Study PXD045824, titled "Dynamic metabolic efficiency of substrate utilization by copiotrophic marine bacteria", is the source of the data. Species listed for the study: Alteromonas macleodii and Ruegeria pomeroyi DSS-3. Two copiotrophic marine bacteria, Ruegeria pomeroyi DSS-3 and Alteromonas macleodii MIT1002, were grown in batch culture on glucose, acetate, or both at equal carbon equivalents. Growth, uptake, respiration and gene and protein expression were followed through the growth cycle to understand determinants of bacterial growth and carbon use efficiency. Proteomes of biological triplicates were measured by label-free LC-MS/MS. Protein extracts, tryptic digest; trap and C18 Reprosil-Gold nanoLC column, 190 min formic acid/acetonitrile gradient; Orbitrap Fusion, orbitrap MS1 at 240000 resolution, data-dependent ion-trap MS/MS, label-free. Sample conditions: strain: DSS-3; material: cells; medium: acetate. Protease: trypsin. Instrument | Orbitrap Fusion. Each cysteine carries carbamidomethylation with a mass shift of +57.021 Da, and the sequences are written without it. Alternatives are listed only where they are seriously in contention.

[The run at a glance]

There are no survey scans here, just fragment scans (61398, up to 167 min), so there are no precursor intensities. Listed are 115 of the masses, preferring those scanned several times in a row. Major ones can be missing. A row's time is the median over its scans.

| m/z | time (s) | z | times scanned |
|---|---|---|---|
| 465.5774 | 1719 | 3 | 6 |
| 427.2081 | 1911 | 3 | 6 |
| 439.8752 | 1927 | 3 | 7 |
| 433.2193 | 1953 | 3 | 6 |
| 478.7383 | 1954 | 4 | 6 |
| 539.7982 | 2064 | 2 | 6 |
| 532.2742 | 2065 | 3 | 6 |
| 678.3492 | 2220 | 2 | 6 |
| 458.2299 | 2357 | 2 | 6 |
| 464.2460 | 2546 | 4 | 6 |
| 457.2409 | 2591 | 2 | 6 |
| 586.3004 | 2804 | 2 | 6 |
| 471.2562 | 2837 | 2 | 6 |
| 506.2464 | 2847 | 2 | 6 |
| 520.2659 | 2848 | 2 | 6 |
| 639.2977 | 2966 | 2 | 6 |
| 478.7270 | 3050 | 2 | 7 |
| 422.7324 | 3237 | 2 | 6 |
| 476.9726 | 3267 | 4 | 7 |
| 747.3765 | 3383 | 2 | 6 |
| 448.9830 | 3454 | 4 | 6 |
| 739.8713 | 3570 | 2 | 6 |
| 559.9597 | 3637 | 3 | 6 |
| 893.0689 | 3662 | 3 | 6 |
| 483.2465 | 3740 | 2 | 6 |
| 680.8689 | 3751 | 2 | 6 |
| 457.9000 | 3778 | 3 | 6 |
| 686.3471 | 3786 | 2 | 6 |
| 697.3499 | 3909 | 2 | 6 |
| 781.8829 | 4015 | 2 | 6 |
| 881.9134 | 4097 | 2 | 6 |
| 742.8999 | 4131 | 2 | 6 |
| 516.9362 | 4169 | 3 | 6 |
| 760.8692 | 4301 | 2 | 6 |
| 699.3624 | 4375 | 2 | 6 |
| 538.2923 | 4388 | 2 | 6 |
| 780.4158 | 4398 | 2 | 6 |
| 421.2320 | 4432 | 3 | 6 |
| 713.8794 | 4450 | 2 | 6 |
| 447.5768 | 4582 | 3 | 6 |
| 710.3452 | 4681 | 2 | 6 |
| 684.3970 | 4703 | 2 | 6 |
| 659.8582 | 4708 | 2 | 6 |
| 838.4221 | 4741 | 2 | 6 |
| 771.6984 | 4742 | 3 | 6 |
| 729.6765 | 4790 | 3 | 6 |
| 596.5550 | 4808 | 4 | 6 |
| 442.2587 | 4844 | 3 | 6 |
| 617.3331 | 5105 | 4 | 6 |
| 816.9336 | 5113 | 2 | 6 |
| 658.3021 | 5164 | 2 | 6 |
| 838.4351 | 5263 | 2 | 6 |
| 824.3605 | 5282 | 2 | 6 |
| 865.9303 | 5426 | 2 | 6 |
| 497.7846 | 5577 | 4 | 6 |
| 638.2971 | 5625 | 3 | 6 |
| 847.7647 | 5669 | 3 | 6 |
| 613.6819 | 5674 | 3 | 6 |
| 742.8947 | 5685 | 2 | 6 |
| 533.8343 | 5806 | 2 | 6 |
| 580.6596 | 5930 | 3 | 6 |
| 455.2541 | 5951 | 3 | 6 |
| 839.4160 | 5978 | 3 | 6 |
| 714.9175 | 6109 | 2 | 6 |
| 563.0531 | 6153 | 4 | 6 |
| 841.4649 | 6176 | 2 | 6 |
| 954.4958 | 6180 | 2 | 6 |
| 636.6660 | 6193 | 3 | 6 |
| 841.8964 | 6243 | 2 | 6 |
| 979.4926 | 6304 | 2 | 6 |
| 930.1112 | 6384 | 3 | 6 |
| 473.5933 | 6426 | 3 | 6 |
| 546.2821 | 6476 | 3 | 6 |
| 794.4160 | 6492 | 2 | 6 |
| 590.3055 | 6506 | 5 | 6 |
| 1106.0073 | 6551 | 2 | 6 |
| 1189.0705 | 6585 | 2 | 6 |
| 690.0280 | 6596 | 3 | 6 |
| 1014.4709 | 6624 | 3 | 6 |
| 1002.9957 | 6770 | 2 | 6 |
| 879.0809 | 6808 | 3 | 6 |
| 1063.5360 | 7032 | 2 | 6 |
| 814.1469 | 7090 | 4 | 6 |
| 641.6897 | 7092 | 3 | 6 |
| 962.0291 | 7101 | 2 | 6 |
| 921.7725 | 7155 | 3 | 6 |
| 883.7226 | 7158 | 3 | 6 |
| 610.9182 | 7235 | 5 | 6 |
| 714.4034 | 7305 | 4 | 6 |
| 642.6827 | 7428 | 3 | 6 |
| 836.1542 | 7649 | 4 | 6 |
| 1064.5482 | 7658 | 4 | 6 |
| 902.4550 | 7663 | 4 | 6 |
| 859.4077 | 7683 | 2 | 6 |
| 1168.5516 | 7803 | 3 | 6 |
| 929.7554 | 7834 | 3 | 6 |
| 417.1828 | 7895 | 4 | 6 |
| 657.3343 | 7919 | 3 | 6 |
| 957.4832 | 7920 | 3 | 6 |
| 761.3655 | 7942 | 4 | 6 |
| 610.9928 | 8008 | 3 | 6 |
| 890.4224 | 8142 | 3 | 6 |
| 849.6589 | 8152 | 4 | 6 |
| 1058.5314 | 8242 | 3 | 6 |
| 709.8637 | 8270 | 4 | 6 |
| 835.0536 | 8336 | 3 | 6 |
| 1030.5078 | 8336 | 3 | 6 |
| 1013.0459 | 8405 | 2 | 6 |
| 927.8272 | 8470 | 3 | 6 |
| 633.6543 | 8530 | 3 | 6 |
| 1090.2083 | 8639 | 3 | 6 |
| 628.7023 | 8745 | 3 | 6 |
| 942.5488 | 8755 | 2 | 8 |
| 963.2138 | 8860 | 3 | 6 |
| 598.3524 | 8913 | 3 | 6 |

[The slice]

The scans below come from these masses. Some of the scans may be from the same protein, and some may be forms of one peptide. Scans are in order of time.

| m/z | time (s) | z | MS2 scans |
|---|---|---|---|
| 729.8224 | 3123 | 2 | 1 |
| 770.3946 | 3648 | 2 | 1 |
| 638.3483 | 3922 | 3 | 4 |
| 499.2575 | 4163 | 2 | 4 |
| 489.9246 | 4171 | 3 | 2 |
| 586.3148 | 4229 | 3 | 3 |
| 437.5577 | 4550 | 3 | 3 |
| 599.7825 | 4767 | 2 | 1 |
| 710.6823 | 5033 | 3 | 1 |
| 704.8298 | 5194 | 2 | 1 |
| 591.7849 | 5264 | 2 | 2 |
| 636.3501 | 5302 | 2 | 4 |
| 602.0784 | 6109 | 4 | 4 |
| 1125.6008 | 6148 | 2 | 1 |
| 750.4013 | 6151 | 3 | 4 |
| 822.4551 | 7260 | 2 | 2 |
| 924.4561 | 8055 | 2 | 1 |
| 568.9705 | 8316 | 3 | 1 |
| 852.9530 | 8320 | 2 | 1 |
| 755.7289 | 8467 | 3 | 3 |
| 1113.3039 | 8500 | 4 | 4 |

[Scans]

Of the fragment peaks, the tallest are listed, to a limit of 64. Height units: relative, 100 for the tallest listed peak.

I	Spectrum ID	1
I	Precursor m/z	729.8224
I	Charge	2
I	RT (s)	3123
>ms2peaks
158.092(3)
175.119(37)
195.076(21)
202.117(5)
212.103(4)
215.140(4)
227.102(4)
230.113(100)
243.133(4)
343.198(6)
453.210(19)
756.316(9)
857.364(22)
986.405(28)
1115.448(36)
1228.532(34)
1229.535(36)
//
Peptide candidates:
  TQIEETTSDYDR via the M+1 peak (90%)
Source protein: Chaperonin GroEL (groEL, Q5LV15)
Ions assigned:
* 158.092 = y1-NH3
* 175.119 = y1
* 202.117 = a2
* 212.103 = b2-H2O
* 215.140 = int(IE-CO)
* 230.113 = b2
* 243.133 = int(IE)
* 343.198 = b3
* 453.210 = y3
* 756.316 = y6
* 857.364 = y7
* 986.405 = y8
* 1115.448 = y9
* 1228.532 = y10
* 1229.535 = y10 M+1

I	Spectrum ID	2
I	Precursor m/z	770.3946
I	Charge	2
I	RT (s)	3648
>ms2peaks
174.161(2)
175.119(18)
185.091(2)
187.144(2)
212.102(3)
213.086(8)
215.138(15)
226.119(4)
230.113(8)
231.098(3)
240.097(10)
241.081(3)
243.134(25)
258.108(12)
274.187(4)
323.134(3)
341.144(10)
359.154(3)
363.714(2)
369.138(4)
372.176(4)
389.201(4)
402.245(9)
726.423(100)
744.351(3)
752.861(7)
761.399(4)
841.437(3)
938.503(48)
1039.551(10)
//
Peptide candidates: none found
Seems to contain ions of: LEEQTPDPQVQVR (2+), giving y1 175.119, b2 243.134, y2 274.187, b3 372.176, y3 402.245, y6 726.423, y8 938.503, y9 1039.551

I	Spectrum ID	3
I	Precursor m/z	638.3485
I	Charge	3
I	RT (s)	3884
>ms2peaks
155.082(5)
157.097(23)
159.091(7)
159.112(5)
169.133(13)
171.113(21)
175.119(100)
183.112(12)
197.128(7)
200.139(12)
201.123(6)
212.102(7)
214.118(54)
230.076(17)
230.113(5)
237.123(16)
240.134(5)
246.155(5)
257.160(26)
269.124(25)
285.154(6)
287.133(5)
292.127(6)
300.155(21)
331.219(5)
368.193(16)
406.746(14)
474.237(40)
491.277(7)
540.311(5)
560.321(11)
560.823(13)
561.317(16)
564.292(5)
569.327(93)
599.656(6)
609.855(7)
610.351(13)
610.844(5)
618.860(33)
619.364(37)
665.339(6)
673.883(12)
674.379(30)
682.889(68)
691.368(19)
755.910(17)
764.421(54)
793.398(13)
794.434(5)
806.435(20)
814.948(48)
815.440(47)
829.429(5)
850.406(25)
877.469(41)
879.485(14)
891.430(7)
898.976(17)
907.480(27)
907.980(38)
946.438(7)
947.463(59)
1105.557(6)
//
Peptide candidates:
  VGGATYQVPVEVRPERR (99%)
Source protein: Small ribosomal subunit protein uS7 (rpsG, Q5LMR3)
Ions assigned:
* 157.097 = b2
* 169.133 = int(VP-CO)
* 175.119 = y1
* 197.128 = int(VP)
* 212.102 = int(GAT-H2O)
* 214.118 = b3
* 230.113 = int(GAT)
* 257.160 = a4
* 285.154 = b4
* 287.133 = int(GGAT)
* 292.127 = int(YQ)
* 331.219 = y2
* 368.193 = b5-H2O
* 406.746 = y6++
* 560.321 = y9-H2O++
* 560.823 = y9-H2O++ M+1
* 569.327 = y9++
* 609.855 = y10-H2O++
* 610.351 = y10-NH3++
* 618.860 = y10++
* 619.364 = y10++ M+1
* 673.883 = y11-H2O++
* 674.379 = y11-NH3++
* 682.889 = y11++
* 755.910 = y12-NH3++
* 764.421 = y12++
* 806.435 = y13-NH3++
* 814.948 = y13++
* 898.976 = y16-NH3++
* 907.480 = y16++
* 907.980 = y16++ M+1

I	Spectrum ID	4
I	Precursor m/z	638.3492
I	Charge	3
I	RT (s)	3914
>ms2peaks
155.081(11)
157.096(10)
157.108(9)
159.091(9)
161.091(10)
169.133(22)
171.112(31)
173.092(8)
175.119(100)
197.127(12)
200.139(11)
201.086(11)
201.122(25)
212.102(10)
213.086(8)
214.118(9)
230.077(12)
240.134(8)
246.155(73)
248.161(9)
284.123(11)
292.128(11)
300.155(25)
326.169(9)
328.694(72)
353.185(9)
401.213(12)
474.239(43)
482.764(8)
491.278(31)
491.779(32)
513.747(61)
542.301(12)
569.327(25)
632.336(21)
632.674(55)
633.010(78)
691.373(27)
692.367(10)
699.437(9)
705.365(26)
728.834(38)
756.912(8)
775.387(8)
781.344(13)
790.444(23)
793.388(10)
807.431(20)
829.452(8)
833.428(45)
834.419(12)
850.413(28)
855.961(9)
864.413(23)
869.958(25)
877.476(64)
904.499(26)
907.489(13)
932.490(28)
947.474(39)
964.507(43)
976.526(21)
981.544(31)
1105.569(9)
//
Peptide candidates:
  RVGGATYQVPVEVRPER (99%)
Source protein: Small ribosomal subunit protein uS7 (rpsG, Q5LMR3)
Ions assigned:
* 157.108 = y1-H2O
* 175.119 = y1
* 214.118 = int(VGG)
* 326.169 = int(PVE)
* 328.694 = y5++
* 353.185 = b7++
* 401.213 = y3
* 482.764 = y8-NH3++
* 491.278 = y8++
* 491.779 = y8++ M+1
* 542.301 = b6
* 632.336 = parent-H2O+++
* 632.674 = parent-NH3+++
* 633.010 = parent-NH3+++ M+1
* 705.365 = b7
* 756.912 = b14++
* 833.428 = b8
* 869.958 = b16++
* 904.499 = a9
* 932.490 = b9
* 964.507 = y8-NH3
* 981.544 = y8

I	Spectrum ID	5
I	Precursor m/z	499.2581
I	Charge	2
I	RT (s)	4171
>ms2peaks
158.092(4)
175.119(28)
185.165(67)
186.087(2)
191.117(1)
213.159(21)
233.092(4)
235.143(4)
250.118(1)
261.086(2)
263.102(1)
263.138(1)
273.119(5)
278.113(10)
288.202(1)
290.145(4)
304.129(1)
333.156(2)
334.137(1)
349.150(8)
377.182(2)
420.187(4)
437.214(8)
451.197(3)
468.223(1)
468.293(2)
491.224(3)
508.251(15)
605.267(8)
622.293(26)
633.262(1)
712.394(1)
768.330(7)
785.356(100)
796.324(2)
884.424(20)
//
Peptide candidates:
  IVYNAFDR (99%)
Source protein: Small ribosomal subunit protein uS7 (rpsG, Q5LMR3)
Ions assigned:
* 158.092 = y1-NH3
* 175.119 = y1
* 185.165 = a2
* 186.087 = int(NA)
* 213.159 = b2
* 235.143 = int(VY-CO)
* 250.118 = int(YN-CO)
* 263.102 = int(FD)
* 263.138 = int(VY)
* 273.119 = y2-NH3
* 278.113 = int(YN)
* 290.145 = y2
* 333.156 = int(NAF)
* 334.137 = int(AFD)
* 349.150 = int(YNA)
* 377.182 = int(VYN)
* 420.187 = y3-NH3
* 437.214 = y3
* 491.224 = y4-NH3
* 508.251 = y4
* 605.267 = y5-NH3
* 622.293 = y5
* 768.330 = y6-NH3
* 785.356 = y6
* 884.424 = y7

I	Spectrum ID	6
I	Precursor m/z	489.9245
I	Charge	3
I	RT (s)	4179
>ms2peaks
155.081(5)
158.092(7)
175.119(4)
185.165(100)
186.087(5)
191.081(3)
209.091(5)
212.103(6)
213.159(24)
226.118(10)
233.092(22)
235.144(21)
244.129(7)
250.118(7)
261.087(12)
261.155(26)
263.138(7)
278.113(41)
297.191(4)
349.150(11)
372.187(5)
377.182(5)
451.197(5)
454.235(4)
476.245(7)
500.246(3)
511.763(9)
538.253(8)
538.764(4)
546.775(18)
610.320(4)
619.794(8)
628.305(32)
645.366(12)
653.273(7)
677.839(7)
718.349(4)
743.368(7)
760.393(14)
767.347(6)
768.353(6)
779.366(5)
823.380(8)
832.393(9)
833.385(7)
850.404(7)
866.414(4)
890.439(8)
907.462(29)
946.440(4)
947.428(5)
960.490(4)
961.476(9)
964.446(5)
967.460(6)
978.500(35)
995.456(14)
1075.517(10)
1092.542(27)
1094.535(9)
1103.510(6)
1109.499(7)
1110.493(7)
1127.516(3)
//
Against scan 5, this peptide measures about 470.25 Da heavier. The peaks in common include scan 5's b2. Moved by the same mass: scan 5's y1 to 645.366 (y5 here), y2 to 760.393 (y6 here), y3 to 907.462 (y7 here), y4 to 978.500 (y8 here), y5 to 1092.542 (y9 here).
Peptide candidates:
  IVYNAFDRVENK (99%)
Source protein: Small ribosomal subunit protein uS7 (rpsG, Q5LMR3)
Ions assigned:
* 158.092 = int(NA-CO)
* 185.165 = a2
* 186.087 = int(NA)
* 213.159 = b2
* 235.144 = int(VY-CO)
* 244.129 = y2-NH3
* 250.118 = int(YN-CO)
* 261.155 = y2
* 263.138 = int(VY)
* 278.113 = int(YN)
* 349.150 = int(YNA)
* 372.187 = y3-H2O
* 377.182 = int(VYN)
* 454.235 = y7++
* 500.246 = int(DRVE)
* 546.775 = y9++
* 619.794 = y10-NH3++
* 628.305 = y10++
* 645.366 = y5
* 677.839 = y11++
* 743.368 = y6-NH3
* 760.393 = y6
* 890.439 = y7-NH3
* 907.462 = y7
* 960.490 = y8-H2O
* 978.500 = y8
* 1075.517 = y9-NH3
* 1092.542 = y9

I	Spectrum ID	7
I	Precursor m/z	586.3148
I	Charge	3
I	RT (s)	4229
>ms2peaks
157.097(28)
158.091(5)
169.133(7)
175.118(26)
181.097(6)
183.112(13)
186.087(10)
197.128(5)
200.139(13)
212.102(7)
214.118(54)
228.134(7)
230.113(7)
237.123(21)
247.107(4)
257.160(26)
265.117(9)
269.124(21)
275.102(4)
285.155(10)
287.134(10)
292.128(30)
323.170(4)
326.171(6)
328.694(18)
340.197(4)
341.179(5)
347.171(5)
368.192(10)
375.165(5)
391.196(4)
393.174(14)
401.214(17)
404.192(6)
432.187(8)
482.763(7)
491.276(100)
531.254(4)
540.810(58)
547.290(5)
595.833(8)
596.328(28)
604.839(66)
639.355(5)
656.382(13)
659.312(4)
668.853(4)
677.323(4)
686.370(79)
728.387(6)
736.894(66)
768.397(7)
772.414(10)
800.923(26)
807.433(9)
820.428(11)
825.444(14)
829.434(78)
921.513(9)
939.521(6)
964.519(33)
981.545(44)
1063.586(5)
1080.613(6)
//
Relative to scan 3, this peptide measures about 156.10 Da lighter. The peaks in common include that scan's b2, b3, b4 and y1. Shifted by that mass, divided by the ion's charge: that scan's y6++ to 328.694 (y5++ here), y9++ to 491.276 (y8++ here), y10++ to 540.810 (y9++ here), y11++ to 604.839 (y10++ here), y12++ to 686.370 (y11++ here).
Peptide candidates:
  VGGATYQVPVEVRPER (99%)
Source protein: Small ribosomal subunit protein uS7 (rpsG, Q5LMR3)
Ions assigned:
* 157.097 = b2
* 158.091 = y1-NH3
* 169.133 = int(VP-CO)
* 175.118 = y1
* 186.087 = int(GGA)
* 197.128 = int(VP)
* 200.139 = int(QV-CO)
* 212.102 = int(GAT-H2O)
* 214.118 = b3
* 228.134 = int(QV)
* 230.113 = int(GAT)
* 237.123 = int(TY-CO)
* 247.107 = int(TY-H2O)
* 257.160 = a4
* 265.117 = int(TY)
* 285.155 = b4
* 287.134 = y2-NH3
* 292.128 = int(YQ)
* 326.171 = int(PVE)
* 328.694 = y5++
* 368.192 = b5-H2O
* 375.165 = int(TYQ-H2O)
* 391.196 = int(YQV)
* 393.174 = int(TYQ)
* 401.214 = y3
* 482.763 = y8-NH3++
* 491.276 = y8++
* 531.254 = b6-H2O
* 540.810 = y9++
* 595.833 = y10-H2O++
* 596.328 = y10-NH3++
* 604.839 = y10++
* 639.355 = y5-NH3
* 656.382 = y5
* 659.312 = b7-H2O
* 677.323 = b7
* 686.370 = y11++
* 728.387 = y12-NH3++
* 736.894 = y12++
* 768.397 = y6-NH3
* 772.414 = y13++
* 800.923 = y14++
* 820.428 = y15-H2O++
* 829.434 = y15++
* 964.519 = y8-NH3
* 981.545 = y8
* 1063.586 = y9-NH3
* 1080.613 = y9

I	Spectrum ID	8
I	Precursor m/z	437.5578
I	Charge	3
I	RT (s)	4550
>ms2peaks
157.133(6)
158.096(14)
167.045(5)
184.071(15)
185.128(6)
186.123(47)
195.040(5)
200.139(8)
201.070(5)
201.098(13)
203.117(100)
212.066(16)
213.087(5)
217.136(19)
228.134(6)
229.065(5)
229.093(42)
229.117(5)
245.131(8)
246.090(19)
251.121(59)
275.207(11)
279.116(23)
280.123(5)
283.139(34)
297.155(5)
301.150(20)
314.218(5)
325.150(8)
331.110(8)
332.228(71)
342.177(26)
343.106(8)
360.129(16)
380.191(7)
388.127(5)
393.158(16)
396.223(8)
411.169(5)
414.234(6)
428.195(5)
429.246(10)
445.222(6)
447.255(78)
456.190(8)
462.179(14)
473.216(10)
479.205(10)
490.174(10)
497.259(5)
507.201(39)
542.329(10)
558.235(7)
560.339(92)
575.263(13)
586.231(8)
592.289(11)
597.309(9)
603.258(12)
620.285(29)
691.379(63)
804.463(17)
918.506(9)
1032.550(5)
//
Peptide candidates:
  FMNNLMIDGKK (99%)
Source protein: Small ribosomal subunit protein uS7 (rpsG, Q5LMR3)
Ions assigned:
* 186.123 = int(GK)
* 200.139 = int(NL-CO)
* 201.098 = int(NN-CO)
* 217.136 = int(LM-CO)
* 228.134 = int(NL)
* 229.093 = int(NN)
* 229.117 = int(ID)
* 245.131 = int(LM)
* 246.090 = int(MN)
* 251.121 = a2
* 275.207 = y2
* 279.116 = b2
* 301.150 = int(DGK)
* 314.218 = y3-H2O
* 332.228 = y3
* 342.177 = int(NNL)
* 393.158 = b3
* 414.234 = int(IDGK)
* 429.246 = y4-H2O
* 447.255 = y4
* 473.216 = int(MNNL)
* 479.205 = a4
* 490.174 = b4-NH3
* 507.201 = b4
* 542.329 = y5-H2O
* 560.339 = y5
* 592.289 = a5
* 603.258 = b5-NH3
* 620.285 = b5
* 691.379 = y6
* 804.463 = y7
* 918.506 = y8
* 1032.550 = y9

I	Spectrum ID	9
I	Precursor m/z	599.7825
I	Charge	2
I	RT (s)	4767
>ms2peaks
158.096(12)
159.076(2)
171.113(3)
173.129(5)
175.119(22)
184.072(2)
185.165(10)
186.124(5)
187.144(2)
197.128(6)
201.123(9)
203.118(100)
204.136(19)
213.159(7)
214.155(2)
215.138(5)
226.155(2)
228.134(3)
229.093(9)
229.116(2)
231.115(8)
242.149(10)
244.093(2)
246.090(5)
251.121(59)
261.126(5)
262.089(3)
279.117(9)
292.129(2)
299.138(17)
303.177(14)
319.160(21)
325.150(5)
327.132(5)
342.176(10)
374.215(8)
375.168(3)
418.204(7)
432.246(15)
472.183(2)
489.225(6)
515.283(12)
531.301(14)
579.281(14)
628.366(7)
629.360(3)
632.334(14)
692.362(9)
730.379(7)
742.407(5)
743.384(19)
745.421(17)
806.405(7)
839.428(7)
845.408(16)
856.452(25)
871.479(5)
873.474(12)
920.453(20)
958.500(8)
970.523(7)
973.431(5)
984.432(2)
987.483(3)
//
Relative to scan 8, the neutral mass is about 112.10 Da lighter. The peaks in common include that scan's b2. Shifted by that mass: that scan's y6 to 579.281 (y5 here), y7 to 692.362 (y6 here), y8 to 806.405 (y7 here), y9 to 920.453 (y8 here).
Peptide candidates:
  FMNNLM(+15.99)IDGK (99%)
Source protein: Small ribosomal subunit protein uS7 (rpsG, Q5LMR3)
Ions assigned:
* 186.124 = y2-H2O
* 204.136 = y2
* 251.121 = a2
* 279.117 = b2
* 319.160 = y3
* 342.176 = int(NNL)
* 375.168 = int(NLM(+15.99))
* 432.246 = y4
* 515.283 = y5-CH4SO
* 579.281 = y5
* 628.366 = y6-CH4SO
* 692.362 = y6
* 742.407 = y7-CH4SO
* 806.405 = y7
* 856.452 = y8-CH4SO
* 920.453 = y8
Apparently also in the isolation window: YYQLTIDAGR (2+), giving y1 175.119, y3 303.177, b2 327.132, y4 418.204, y6 632.334, y7 745.421, y8 873.474

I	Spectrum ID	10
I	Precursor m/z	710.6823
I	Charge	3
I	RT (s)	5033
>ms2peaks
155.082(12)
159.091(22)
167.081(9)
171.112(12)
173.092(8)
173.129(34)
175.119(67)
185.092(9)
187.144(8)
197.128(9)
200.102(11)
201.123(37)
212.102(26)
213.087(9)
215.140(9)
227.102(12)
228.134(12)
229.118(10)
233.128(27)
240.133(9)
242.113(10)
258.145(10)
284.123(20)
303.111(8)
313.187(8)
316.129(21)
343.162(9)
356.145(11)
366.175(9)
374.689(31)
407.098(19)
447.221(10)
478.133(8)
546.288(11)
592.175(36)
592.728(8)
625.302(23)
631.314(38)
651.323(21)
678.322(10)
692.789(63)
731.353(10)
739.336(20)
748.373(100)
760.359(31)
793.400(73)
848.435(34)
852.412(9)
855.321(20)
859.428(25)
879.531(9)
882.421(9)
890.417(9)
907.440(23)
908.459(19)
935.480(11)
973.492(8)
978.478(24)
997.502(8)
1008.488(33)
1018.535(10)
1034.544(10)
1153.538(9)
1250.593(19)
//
Peptide candidates:
  AAGIEVQPDPGSPYPNGSFAR (90%)
Source protein: Glyoxalase family protein (SPO0721, Q5LVI0)
Ions assigned:
* 175.119 = y1
* 200.102 = b3
* 242.113 = int(PGS)
* 313.187 = b4
* 366.175 = y7-NH3++
* 374.689 = y7++
* 447.221 = y8-H2O++
* 625.302 = y12++
* 651.323 = y6
* 748.373 = y7
* 978.478 = b10
* 1008.488 = y9

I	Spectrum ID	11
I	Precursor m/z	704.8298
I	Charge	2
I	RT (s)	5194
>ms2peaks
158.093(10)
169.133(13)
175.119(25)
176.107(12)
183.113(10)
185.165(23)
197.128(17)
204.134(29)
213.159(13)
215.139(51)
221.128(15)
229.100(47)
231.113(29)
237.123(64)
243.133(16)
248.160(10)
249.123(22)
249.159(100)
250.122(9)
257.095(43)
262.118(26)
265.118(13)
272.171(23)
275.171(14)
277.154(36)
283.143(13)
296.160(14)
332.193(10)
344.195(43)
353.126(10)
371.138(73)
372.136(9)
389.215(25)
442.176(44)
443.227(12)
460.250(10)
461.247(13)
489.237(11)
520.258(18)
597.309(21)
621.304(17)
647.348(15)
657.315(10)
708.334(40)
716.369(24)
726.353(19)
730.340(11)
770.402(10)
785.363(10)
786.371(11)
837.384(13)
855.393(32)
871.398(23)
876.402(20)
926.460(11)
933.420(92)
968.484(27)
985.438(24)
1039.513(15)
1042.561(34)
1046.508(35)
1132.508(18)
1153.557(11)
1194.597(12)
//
Peptide candidates:
  LYFNYSTMNAGK (99%)
Source protein: Thymidine kinase (tdk, Q5LUY8)
Ions assigned:
* 204.134 = y2
* 249.159 = a2
* 275.171 = y3
* 277.154 = b2
* 389.215 = y4
* 520.258 = y5
* 621.304 = y6
* 708.334 = y7
* 871.398 = y8
* 985.438 = y9
* 1132.508 = y10
Apparently also in the isolation window: FTILGCGSSGGVPR (2+), giving y1 175.119, b2 249.123, y2 272.171, y8 716.369, y9 876.402, y10 933.420, y11 1046.508

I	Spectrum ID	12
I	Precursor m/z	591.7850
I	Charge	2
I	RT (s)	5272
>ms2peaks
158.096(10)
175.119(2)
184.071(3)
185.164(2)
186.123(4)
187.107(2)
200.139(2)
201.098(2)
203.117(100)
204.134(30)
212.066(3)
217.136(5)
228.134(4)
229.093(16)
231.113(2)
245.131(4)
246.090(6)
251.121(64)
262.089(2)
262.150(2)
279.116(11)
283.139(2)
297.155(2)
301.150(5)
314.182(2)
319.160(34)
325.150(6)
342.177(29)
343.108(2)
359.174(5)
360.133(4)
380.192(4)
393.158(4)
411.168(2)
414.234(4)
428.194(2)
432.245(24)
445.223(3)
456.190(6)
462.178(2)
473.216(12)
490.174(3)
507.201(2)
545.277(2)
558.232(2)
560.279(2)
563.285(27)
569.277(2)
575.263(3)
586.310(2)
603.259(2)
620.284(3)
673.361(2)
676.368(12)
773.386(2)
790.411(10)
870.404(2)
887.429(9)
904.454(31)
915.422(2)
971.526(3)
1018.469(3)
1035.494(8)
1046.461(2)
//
Against scan 9, this peptide measures about 16.00 Da lighter. Shared peaks include that scan's b2, y2, y3 and y4. Shifted by that mass: that scan's y5 to 563.285, y6 to 676.368, y7 to 790.411, y8 to 904.454.
Peptide candidates:
  FMNNLMIDGK (99%)
Source protein: Small ribosomal subunit protein uS7 (rpsG, Q5LMR3)
Ions assigned:
* 186.123 = y2-H2O
* 187.107 = y2-NH3
* 200.139 = int(NL-CO)
* 201.098 = int(NN-CO)
* 204.134 = y2
* 217.136 = int(LM-CO)
* 228.134 = int(NL)
* 229.093 = int(NN)
* 245.131 = int(LM)
* 246.090 = int(MN)
* 251.121 = a2
* 279.116 = b2
* 301.150 = y3-H2O
* 319.160 = y3
* 342.177 = int(NNL)
* 359.174 = int(NLM)
* 360.133 = int(MNN)
* 393.158 = b3
* 414.234 = y4-H2O
* 432.245 = y4
* 473.216 = int(MNNL)
* 490.174 = b4-NH3
* 507.201 = b4
* 545.277 = y5-H2O
* 563.285 = y5
* 603.259 = b5-NH3
* 620.284 = b5
* 676.368 = y6
* 773.386 = y7-NH3
* 790.411 = y7
* 887.429 = y8-NH3
* 904.454 = y8
* 1018.469 = y9-NH3
* 1035.494 = y9

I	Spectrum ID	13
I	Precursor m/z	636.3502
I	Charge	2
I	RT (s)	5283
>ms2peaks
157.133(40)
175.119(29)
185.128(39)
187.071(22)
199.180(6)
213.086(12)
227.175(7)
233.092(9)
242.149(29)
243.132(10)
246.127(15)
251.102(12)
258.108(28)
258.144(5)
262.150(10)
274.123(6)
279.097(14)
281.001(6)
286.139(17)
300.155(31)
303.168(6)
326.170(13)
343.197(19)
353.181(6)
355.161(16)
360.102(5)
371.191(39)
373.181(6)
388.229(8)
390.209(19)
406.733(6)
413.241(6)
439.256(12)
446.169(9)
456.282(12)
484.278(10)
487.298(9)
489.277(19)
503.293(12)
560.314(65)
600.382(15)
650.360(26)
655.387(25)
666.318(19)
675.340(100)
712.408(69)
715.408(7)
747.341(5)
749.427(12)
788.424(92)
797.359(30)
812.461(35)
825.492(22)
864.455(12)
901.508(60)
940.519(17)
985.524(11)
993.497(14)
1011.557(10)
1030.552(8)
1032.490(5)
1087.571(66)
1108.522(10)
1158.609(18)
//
Peptide candidates:
  LAGELLDAVQSR (99%)
Source protein: Small ribosomal subunit protein uS7 (rpsG, Q5LMR3)
Ions assigned:
* 157.133 = a2
* 175.119 = y1
* 185.128 = b2
* 187.071 = int(GE)
* 199.180 = int(LL-CO)
* 227.175 = int(LL)
* 242.149 = b3
* 243.132 = int(EL)
* 258.108 = int(AGE)
* 262.150 = y2
* 300.155 = int(GEL)
* 343.197 = a4
* 353.181 = b4-H2O
* 371.191 = b4
* 373.181 = y3-NH3
* 390.209 = y3
* 413.241 = int(GELL)
* 456.282 = a5
* 484.278 = b5
* 489.277 = y4
* 560.314 = y5
* 675.340 = y6
* 788.424 = y7
* 901.508 = y8
* 1030.552 = y9
* 1087.571 = y10
* 1158.609 = y11
Apparently also in the isolation window: DGLCIGPGGGLVR (2+), giving b3 286.139, b4 446.169, y7 655.387, y8 712.408, y9 825.492, y10 985.524

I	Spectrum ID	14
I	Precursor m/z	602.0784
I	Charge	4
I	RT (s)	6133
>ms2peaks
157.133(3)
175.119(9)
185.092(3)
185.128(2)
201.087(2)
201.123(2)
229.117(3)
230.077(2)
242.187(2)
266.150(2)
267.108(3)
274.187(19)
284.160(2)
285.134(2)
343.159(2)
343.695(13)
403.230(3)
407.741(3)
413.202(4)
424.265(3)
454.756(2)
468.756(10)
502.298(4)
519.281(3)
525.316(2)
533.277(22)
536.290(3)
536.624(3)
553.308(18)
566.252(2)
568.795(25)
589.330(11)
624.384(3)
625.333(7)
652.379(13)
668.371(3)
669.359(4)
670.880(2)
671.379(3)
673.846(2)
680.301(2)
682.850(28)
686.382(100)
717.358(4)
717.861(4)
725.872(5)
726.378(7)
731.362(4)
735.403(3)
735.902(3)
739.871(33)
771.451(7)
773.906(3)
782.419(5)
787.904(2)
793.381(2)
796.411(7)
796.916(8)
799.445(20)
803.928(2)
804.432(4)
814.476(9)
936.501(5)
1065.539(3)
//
Peptide candidates:
  RAPVEVFHEALDNIKPSVEVR (99%)
Source protein: Small ribosomal subunit protein uS7 (rpsG, Q5LMR3)
Ions assigned:
* 157.133 = int(AL-CO)
* 175.119 = y1
* 185.092 = int(PS)
* 185.128 = int(AL)
* 201.087 = int(EA)
* 201.123 = int(VE-CO)
* 229.117 = int(VE)
* 230.077 = int(DN)
* 242.187 = int(IK)
* 266.150 = int(PSV-H2O)
* 267.108 = int(HE)
* 274.187 = y2
* 284.160 = int(PSV)
* 285.134 = int(FH)
* 343.159 = int(LDN)
* 343.695 = y6++
* 403.230 = y3
* 407.741 = y7++
* 413.202 = int(PSVE)
* 424.265 = b4
* 468.756 = b8++
* 502.298 = y4
* 525.316 = a5
* 533.277 = b9++
* 536.290 = y14+++
* 536.624 = y14+++ M+1
* 553.308 = b5
* 568.795 = b10++
* 589.330 = y5
* 624.384 = a6
* 625.333 = b11++
* 652.379 = b6
* 669.359 = y6-NH3
* 670.880 = y12++
* 671.379 = y12++ M+1
* 673.846 = b12-H2O++
* 682.850 = b12++
* 686.382 = y6
* 731.362 = b13-NH3++
* 735.403 = y13++
* 735.902 = y13++ M+1
* 739.871 = b13++
* 771.451 = a7
* 782.419 = b7-NH3
* 787.904 = b14-NH3++
* 796.411 = b14++
* 796.916 = b14++ M+1
* 799.445 = b7
* 803.928 = y14++
* 804.432 = y14++ M+1
* 814.476 = y7
* 936.501 = b8
* 1065.539 = b9

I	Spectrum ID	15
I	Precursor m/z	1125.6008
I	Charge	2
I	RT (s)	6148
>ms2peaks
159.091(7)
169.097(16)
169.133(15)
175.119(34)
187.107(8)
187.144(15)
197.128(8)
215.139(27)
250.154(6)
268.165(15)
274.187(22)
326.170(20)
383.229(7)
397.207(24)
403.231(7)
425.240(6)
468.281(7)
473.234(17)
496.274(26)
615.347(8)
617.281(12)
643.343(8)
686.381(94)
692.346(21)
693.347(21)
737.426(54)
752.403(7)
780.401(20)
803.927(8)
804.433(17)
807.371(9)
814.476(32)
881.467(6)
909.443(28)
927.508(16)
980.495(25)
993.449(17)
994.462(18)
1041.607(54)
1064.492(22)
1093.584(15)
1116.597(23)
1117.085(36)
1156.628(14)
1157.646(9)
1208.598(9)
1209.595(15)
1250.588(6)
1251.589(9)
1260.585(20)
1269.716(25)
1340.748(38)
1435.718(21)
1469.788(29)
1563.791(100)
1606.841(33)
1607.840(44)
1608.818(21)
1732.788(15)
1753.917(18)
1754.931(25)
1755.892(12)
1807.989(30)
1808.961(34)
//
Peptide candidates:
  APVEVFHEALDNIKPSVEVR via the M+1 peak (99%)
Source protein: Small ribosomal subunit protein uS7 (rpsG, Q5LMR3)
Ions assigned:
* 169.097 = b2
* 169.133 = int(PV-CO)
* 175.119 = y1
* 187.107 = int(SV)
* 197.128 = int(PV)
* 250.154 = b3-H2O
* 268.165 = b3
* 274.187 = y2
* 326.170 = int(PVE)
* 397.207 = b4
* 403.231 = y3
* 425.240 = int(PVEV)
* 468.281 = a5
* 496.274 = b5
* 615.347 = a6
* 643.343 = b6
* 686.381 = y6
* 752.403 = a7
* 780.401 = b7
* 803.927 = y14++
* 804.433 = y14++ M+1
* 814.476 = y7
* 909.443 = b8
* 1041.607 = y9
* 1156.628 = y10
* 1208.598 = b11
* 1209.595 = b11 M+1
* 1269.716 = y11
* 1340.748 = y12
* 1435.718 = b13
* 1469.788 = y13
* 1606.841 = y14
* 1607.840 = y14 M+1
* 1753.917 = y15
* 1754.931 = y15 M+1

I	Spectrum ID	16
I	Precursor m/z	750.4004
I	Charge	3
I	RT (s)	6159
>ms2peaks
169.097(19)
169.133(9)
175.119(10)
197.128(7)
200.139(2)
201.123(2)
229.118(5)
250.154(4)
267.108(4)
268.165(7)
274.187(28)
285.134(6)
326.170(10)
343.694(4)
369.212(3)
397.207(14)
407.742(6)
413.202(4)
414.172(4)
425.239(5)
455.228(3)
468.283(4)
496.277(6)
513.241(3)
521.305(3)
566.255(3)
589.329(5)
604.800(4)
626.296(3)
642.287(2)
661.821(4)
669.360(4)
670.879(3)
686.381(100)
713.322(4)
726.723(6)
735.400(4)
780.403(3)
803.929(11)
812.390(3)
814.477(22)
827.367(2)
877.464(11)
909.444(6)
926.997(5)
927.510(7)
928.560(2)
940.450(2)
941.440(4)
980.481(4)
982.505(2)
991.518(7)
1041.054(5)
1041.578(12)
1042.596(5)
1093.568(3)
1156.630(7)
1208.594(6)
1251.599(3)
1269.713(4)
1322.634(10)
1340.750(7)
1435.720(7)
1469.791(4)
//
Relative to scan 14, this peptide measures about 156.11 Da lighter. The peaks in common include scan 14's y5, y6, y6++, y7, y7++, y12++, y13++ and y14++. Moved by the same mass: that scan's b4 to 268.165 (b3 here), b5 to 397.207 (b4 here), b6 to 496.277 (b5 here), b8 to 780.403 (b7 here), b9 to 909.444 (b8 here).
Peptide candidates:
  APVEVFHEALDNIKPSVEVR (99%)
Source protein: Small ribosomal subunit protein uS7 (rpsG, Q5LMR3)
Ions assigned:
* 169.097 = b2
* 169.133 = int(PV-CO)
* 175.119 = y1
* 197.128 = int(PV)
* 201.123 = int(VE-CO)
* 229.118 = int(VE)
* 250.154 = b3-H2O
* 267.108 = int(HE)
* 268.165 = b3
* 274.187 = y2
* 285.134 = int(FH)
* 326.170 = int(PVE)
* 343.694 = y6++
* 369.212 = a4
* 397.207 = b4
* 407.742 = y7++
* 413.202 = int(PSVE)
* 425.239 = int(PVEV)
* 455.228 = b8++
* 468.283 = a5
* 496.277 = b5
* 513.241 = int(EVFH)
* 521.305 = y9++
* 589.329 = y5
* 604.800 = b11++
* 661.821 = b12++
* 669.360 = y6-NH3
* 670.879 = y12++
* 686.381 = y6
* 726.723 = y19+++
* 735.400 = y13++
* 780.403 = b7
* 803.929 = y14++
* 814.477 = y7
* 877.464 = y15++
* 909.444 = b8
* 926.997 = y16++
* 980.481 = b9
* 982.505 = y17-H2O++
* 991.518 = y17++
* 1041.054 = y18++
* 1093.568 = b10
* 1156.630 = y10
* 1208.594 = b11
* 1269.713 = y11
* 1322.634 = b12
* 1340.750 = y12
* 1435.720 = b13
* 1469.791 = y13

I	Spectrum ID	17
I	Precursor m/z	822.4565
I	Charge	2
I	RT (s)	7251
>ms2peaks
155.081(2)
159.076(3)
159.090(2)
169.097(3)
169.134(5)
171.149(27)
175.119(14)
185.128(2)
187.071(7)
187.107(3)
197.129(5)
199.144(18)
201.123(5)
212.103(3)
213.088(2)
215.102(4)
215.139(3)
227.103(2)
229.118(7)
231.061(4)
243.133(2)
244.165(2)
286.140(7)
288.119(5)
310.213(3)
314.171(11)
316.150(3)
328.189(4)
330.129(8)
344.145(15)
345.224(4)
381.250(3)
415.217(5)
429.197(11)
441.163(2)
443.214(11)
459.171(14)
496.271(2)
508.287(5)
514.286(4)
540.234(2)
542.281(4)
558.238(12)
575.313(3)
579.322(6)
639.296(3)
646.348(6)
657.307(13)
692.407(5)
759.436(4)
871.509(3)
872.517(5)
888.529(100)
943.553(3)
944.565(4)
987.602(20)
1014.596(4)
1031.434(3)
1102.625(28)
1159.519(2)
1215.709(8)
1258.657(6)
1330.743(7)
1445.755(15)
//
Peptide candidates:
  VVDDLDVPVLAYGLR (99%)
Source protein: Thymidine kinase (tdk, Q5LUY8)
Ions assigned:
* 169.134 = int(VP-CO)
* 171.149 = a2
* 175.119 = y1
* 185.128 = int(LA)
* 187.107 = int(VD-CO)
* 197.129 = int(VP)
* 199.144 = b2
* 201.123 = int(DL-CO)
* 215.102 = int(VD)
* 229.118 = int(DL)
* 231.061 = int(DD)
* 310.213 = int(PVL)
* 314.171 = b3
* 328.189 = int(LDV)
* 330.129 = int(VDD)
* 344.145 = int(DDL)
* 345.224 = y3
* 381.250 = int(PVLA)
* 429.197 = b4
* 443.214 = int(VDDL)
* 459.171 = int(DDLD)
* 508.287 = y4
* 514.286 = a5
* 542.281 = b5
* 579.322 = y5
* 639.296 = b6-H2O
* 657.307 = b6
* 692.407 = y6
* 871.509 = y8-NH3
* 888.529 = y8
* 987.602 = y9
* 1102.625 = y10
* 1215.709 = y11
* 1330.743 = y12
* 1445.755 = y13

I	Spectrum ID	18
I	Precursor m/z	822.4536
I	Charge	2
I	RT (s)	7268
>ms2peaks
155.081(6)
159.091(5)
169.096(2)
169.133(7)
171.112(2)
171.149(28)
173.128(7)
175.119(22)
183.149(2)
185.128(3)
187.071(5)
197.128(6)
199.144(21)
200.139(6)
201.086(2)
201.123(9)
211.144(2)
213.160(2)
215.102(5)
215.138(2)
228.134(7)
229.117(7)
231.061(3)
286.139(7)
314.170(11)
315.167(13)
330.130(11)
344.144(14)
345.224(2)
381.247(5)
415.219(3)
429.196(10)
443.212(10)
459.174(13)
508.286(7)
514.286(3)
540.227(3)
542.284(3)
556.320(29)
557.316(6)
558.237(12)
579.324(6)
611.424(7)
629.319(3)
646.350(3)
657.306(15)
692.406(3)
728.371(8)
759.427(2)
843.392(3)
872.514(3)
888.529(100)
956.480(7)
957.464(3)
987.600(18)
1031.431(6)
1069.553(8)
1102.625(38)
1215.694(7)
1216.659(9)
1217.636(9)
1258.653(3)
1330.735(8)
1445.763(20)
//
The same precursor as scan 17 and at about the same time. The peaks in common include that scan's y4, y5, y6, y8, y9, y10, y12 and y13.
Peptide candidates:
  VVDDLDVPVLAYGLR (99%)
Source protein: Thymidine kinase (tdk, Q5LUY8)
Ions assigned:
* 169.133 = int(VP-CO)
* 171.112 = int(GL)
* 171.149 = a2
* 175.119 = y1
* 185.128 = int(LA)
* 197.128 = int(VP)
* 199.144 = b2
* 213.160 = int(VL)
* 215.102 = int(VD)
* 229.117 = int(DL)
* 231.061 = int(DD)
* 314.170 = b3
* 330.130 = int(VDD)
* 344.144 = int(DDL)
* 345.224 = y3
* 381.247 = int(PVLA)
* 429.196 = b4
* 443.212 = int(VDDL)
* 459.174 = int(DDLD)
* 508.286 = y4
* 514.286 = a5
* 542.284 = b5
* 579.324 = y5
* 657.306 = b6
* 692.406 = y6
* 888.529 = y8
* 987.600 = y9
* 1102.625 = y10
* 1330.735 = y12
* 1445.763 = y13
Apparently also in the isolation window: SINIFLLDGDPNGIR (2+), giving b2 201.123, b3 315.167, y5 556.320, y7 728.371, y8 843.392, y9 956.480

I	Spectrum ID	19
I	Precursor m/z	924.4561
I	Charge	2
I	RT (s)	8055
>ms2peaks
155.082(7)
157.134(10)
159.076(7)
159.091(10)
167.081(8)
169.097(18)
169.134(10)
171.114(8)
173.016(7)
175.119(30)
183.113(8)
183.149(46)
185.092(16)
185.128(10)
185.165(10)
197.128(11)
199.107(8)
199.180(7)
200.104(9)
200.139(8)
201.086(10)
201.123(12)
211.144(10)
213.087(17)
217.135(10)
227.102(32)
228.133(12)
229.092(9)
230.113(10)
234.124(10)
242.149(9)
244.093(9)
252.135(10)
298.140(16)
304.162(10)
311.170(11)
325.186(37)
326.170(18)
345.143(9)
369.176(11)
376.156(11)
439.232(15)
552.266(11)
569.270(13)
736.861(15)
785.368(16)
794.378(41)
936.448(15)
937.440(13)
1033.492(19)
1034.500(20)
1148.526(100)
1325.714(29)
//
Peptide candidates: not identified

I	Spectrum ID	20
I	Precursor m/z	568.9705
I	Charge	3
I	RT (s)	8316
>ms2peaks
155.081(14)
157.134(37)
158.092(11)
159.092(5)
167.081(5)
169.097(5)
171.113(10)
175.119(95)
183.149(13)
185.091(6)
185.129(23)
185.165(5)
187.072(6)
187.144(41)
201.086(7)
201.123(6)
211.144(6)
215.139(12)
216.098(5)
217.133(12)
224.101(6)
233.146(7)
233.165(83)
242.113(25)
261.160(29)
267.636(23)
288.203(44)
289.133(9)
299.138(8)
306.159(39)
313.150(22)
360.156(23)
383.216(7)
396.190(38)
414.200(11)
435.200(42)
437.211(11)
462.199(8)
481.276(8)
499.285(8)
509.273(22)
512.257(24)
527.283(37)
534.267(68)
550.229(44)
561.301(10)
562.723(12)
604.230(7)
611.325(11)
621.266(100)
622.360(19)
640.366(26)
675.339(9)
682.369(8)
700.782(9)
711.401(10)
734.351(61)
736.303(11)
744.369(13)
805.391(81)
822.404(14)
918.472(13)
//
Peptide candidates:
  LFPGSATLLALADEMR (99%)
Source protein: Thymidine kinase (tdk, Q5LUY8)
Ions assigned:
* 155.081 = int(PG)
* 157.134 = int(LA-CO)
* 158.092 = y1-NH3
* 175.119 = y1
* 185.129 = int(LA)
* 187.072 = int(AD)
* 187.144 = int(TL-CO)
* 215.139 = int(TL)
* 216.098 = int(GSA)
* 224.101 = int(PGS-H2O)
* 233.165 = a2
* 242.113 = int(PGS)
* 261.160 = b2
* 289.133 = y2-NH3
* 306.159 = y2
* 313.150 = int(PGSA)
* 414.200 = int(PGSAT)
* 435.200 = y3
* 527.283 = int(PGSATL)
* 550.229 = y4
* 621.266 = y5
* 734.351 = y6
* 805.391 = y7
* 918.472 = y8

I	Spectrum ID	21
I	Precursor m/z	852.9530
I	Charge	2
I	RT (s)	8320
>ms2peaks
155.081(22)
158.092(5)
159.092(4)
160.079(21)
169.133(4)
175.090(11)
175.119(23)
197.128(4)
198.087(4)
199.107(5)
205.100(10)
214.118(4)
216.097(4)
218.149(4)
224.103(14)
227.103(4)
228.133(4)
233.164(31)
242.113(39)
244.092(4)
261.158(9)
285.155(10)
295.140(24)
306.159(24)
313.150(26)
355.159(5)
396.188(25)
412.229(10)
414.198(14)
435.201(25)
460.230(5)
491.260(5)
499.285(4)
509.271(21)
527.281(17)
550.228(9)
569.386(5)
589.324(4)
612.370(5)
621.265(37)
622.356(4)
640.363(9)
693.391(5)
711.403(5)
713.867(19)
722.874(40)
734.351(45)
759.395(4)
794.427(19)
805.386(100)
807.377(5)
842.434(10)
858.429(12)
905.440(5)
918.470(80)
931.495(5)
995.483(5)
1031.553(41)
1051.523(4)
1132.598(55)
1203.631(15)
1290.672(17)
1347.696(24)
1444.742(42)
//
Same neutral mass as scan 20, at another charge and at about the same time. Shared peaks include that scan's y1, y2, y3, y4, y5, y6, y7 and y8.
Peptide candidates:
  LFPGSATLLALADEMR (99%)
Source protein: Thymidine kinase (tdk, Q5LUY8)
Ions assigned:
* 155.081 = int(PG)
* 158.092 = y1-NH3
* 175.119 = y1
* 198.087 = int(GSA-H2O)
* 216.097 = int(GSA)
* 224.103 = int(PGS-H2O)
* 233.164 = a2
* 242.113 = int(PGS)
* 261.158 = b2
* 306.159 = y2
* 313.150 = int(PGSA)
* 414.198 = int(PGSAT)
* 435.201 = y3
* 527.281 = int(PGSATL)
* 550.228 = y4
* 621.265 = y5
* 713.867 = y14-H2O++
* 722.874 = y14++
* 734.351 = y6
* 805.386 = y7
* 918.470 = y8
* 1031.553 = y9
* 1132.598 = y10
* 1203.631 = y11
* 1290.672 = y12
* 1347.696 = y13
* 1444.742 = y14

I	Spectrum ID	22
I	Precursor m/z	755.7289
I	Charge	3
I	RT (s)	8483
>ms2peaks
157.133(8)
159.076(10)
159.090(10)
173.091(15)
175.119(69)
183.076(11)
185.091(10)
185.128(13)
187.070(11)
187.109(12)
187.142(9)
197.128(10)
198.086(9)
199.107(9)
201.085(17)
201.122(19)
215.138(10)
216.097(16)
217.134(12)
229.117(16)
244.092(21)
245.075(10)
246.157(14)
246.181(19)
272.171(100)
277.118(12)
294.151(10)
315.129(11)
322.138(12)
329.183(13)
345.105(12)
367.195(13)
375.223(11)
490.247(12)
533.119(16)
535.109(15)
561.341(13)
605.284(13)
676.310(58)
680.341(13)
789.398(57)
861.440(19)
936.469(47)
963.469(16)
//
Peptide candidates: none found

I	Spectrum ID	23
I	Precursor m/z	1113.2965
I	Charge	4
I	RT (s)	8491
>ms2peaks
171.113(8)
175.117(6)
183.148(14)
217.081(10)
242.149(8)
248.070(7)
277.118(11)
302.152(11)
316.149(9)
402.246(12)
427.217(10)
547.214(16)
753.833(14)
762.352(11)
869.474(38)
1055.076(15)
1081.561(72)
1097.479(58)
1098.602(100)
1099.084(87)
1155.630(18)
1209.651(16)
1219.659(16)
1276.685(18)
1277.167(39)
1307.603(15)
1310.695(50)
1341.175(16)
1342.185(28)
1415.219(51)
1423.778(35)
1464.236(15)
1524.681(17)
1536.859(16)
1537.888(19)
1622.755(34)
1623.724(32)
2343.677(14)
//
Peptide candidates: unassigned

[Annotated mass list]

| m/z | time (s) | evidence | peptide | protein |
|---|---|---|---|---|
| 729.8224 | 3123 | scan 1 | TQIEETTSDYDR via the M+1 peak | groEL |
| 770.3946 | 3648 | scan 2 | unassigned | - |
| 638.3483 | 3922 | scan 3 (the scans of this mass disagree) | VGGATYQVPVEVRPERR | rpsG |
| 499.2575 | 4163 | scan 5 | IVYNAFDR | rpsG |
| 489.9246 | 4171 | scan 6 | IVYNAFDRVENK | rpsG |
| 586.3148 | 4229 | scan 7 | VGGATYQVPVEVRPER | rpsG |
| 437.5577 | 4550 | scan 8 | FMNNLMIDGKK | rpsG |
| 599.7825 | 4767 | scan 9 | FMNNLM(+15.99)IDGK | rpsG |
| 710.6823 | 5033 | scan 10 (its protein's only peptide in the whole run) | AAGIEVQPDPGSPYPNGSFAR | Glyoxalase family protein (Q5LVI0) (rests on one peptide) |
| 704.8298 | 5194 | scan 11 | LYFNYSTMNAGK | tdk |
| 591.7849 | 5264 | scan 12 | FMNNLMIDGK | rpsG |
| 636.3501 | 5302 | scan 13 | LAGELLDAVQSR | rpsG |
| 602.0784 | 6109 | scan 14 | RAPVEVFHEALDNIKPSVEVR | rpsG |
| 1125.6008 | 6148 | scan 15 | APVEVFHEALDNIKPSVEVR via the M+1 peak | rpsG |
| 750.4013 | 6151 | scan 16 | APVEVFHEALDNIKPSVEVR | rpsG |
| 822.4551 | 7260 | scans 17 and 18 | VVDDLDVPVLAYGLR | tdk |
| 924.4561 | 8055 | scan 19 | unassigned | - |
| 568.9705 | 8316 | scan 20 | LFPGSATLLALADEMR | tdk |
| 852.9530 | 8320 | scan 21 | LFPGSATLLALADEMR | tdk |
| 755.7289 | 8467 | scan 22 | unassigned | - |
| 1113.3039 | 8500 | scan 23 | unassigned | - |

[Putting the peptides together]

- Scans 3, 4, 5, 6, 7, 8, 9, 12, 13, 14, 15 and 16: 10 peptides of Small ribosomal subunit protein uS7 (rpsG, Q5LMR3). These scans cover residues 26-36, 42-53, 56-76, 79-96 and 120-131 of its 156 residues.
- Scans 11, 17, 18, 20 and 21: 3 peptides of Thymidine kinase (tdk, Q5LUY8). These scans cover residues 4-15, 103-117 and 124-139 of its 198 residues.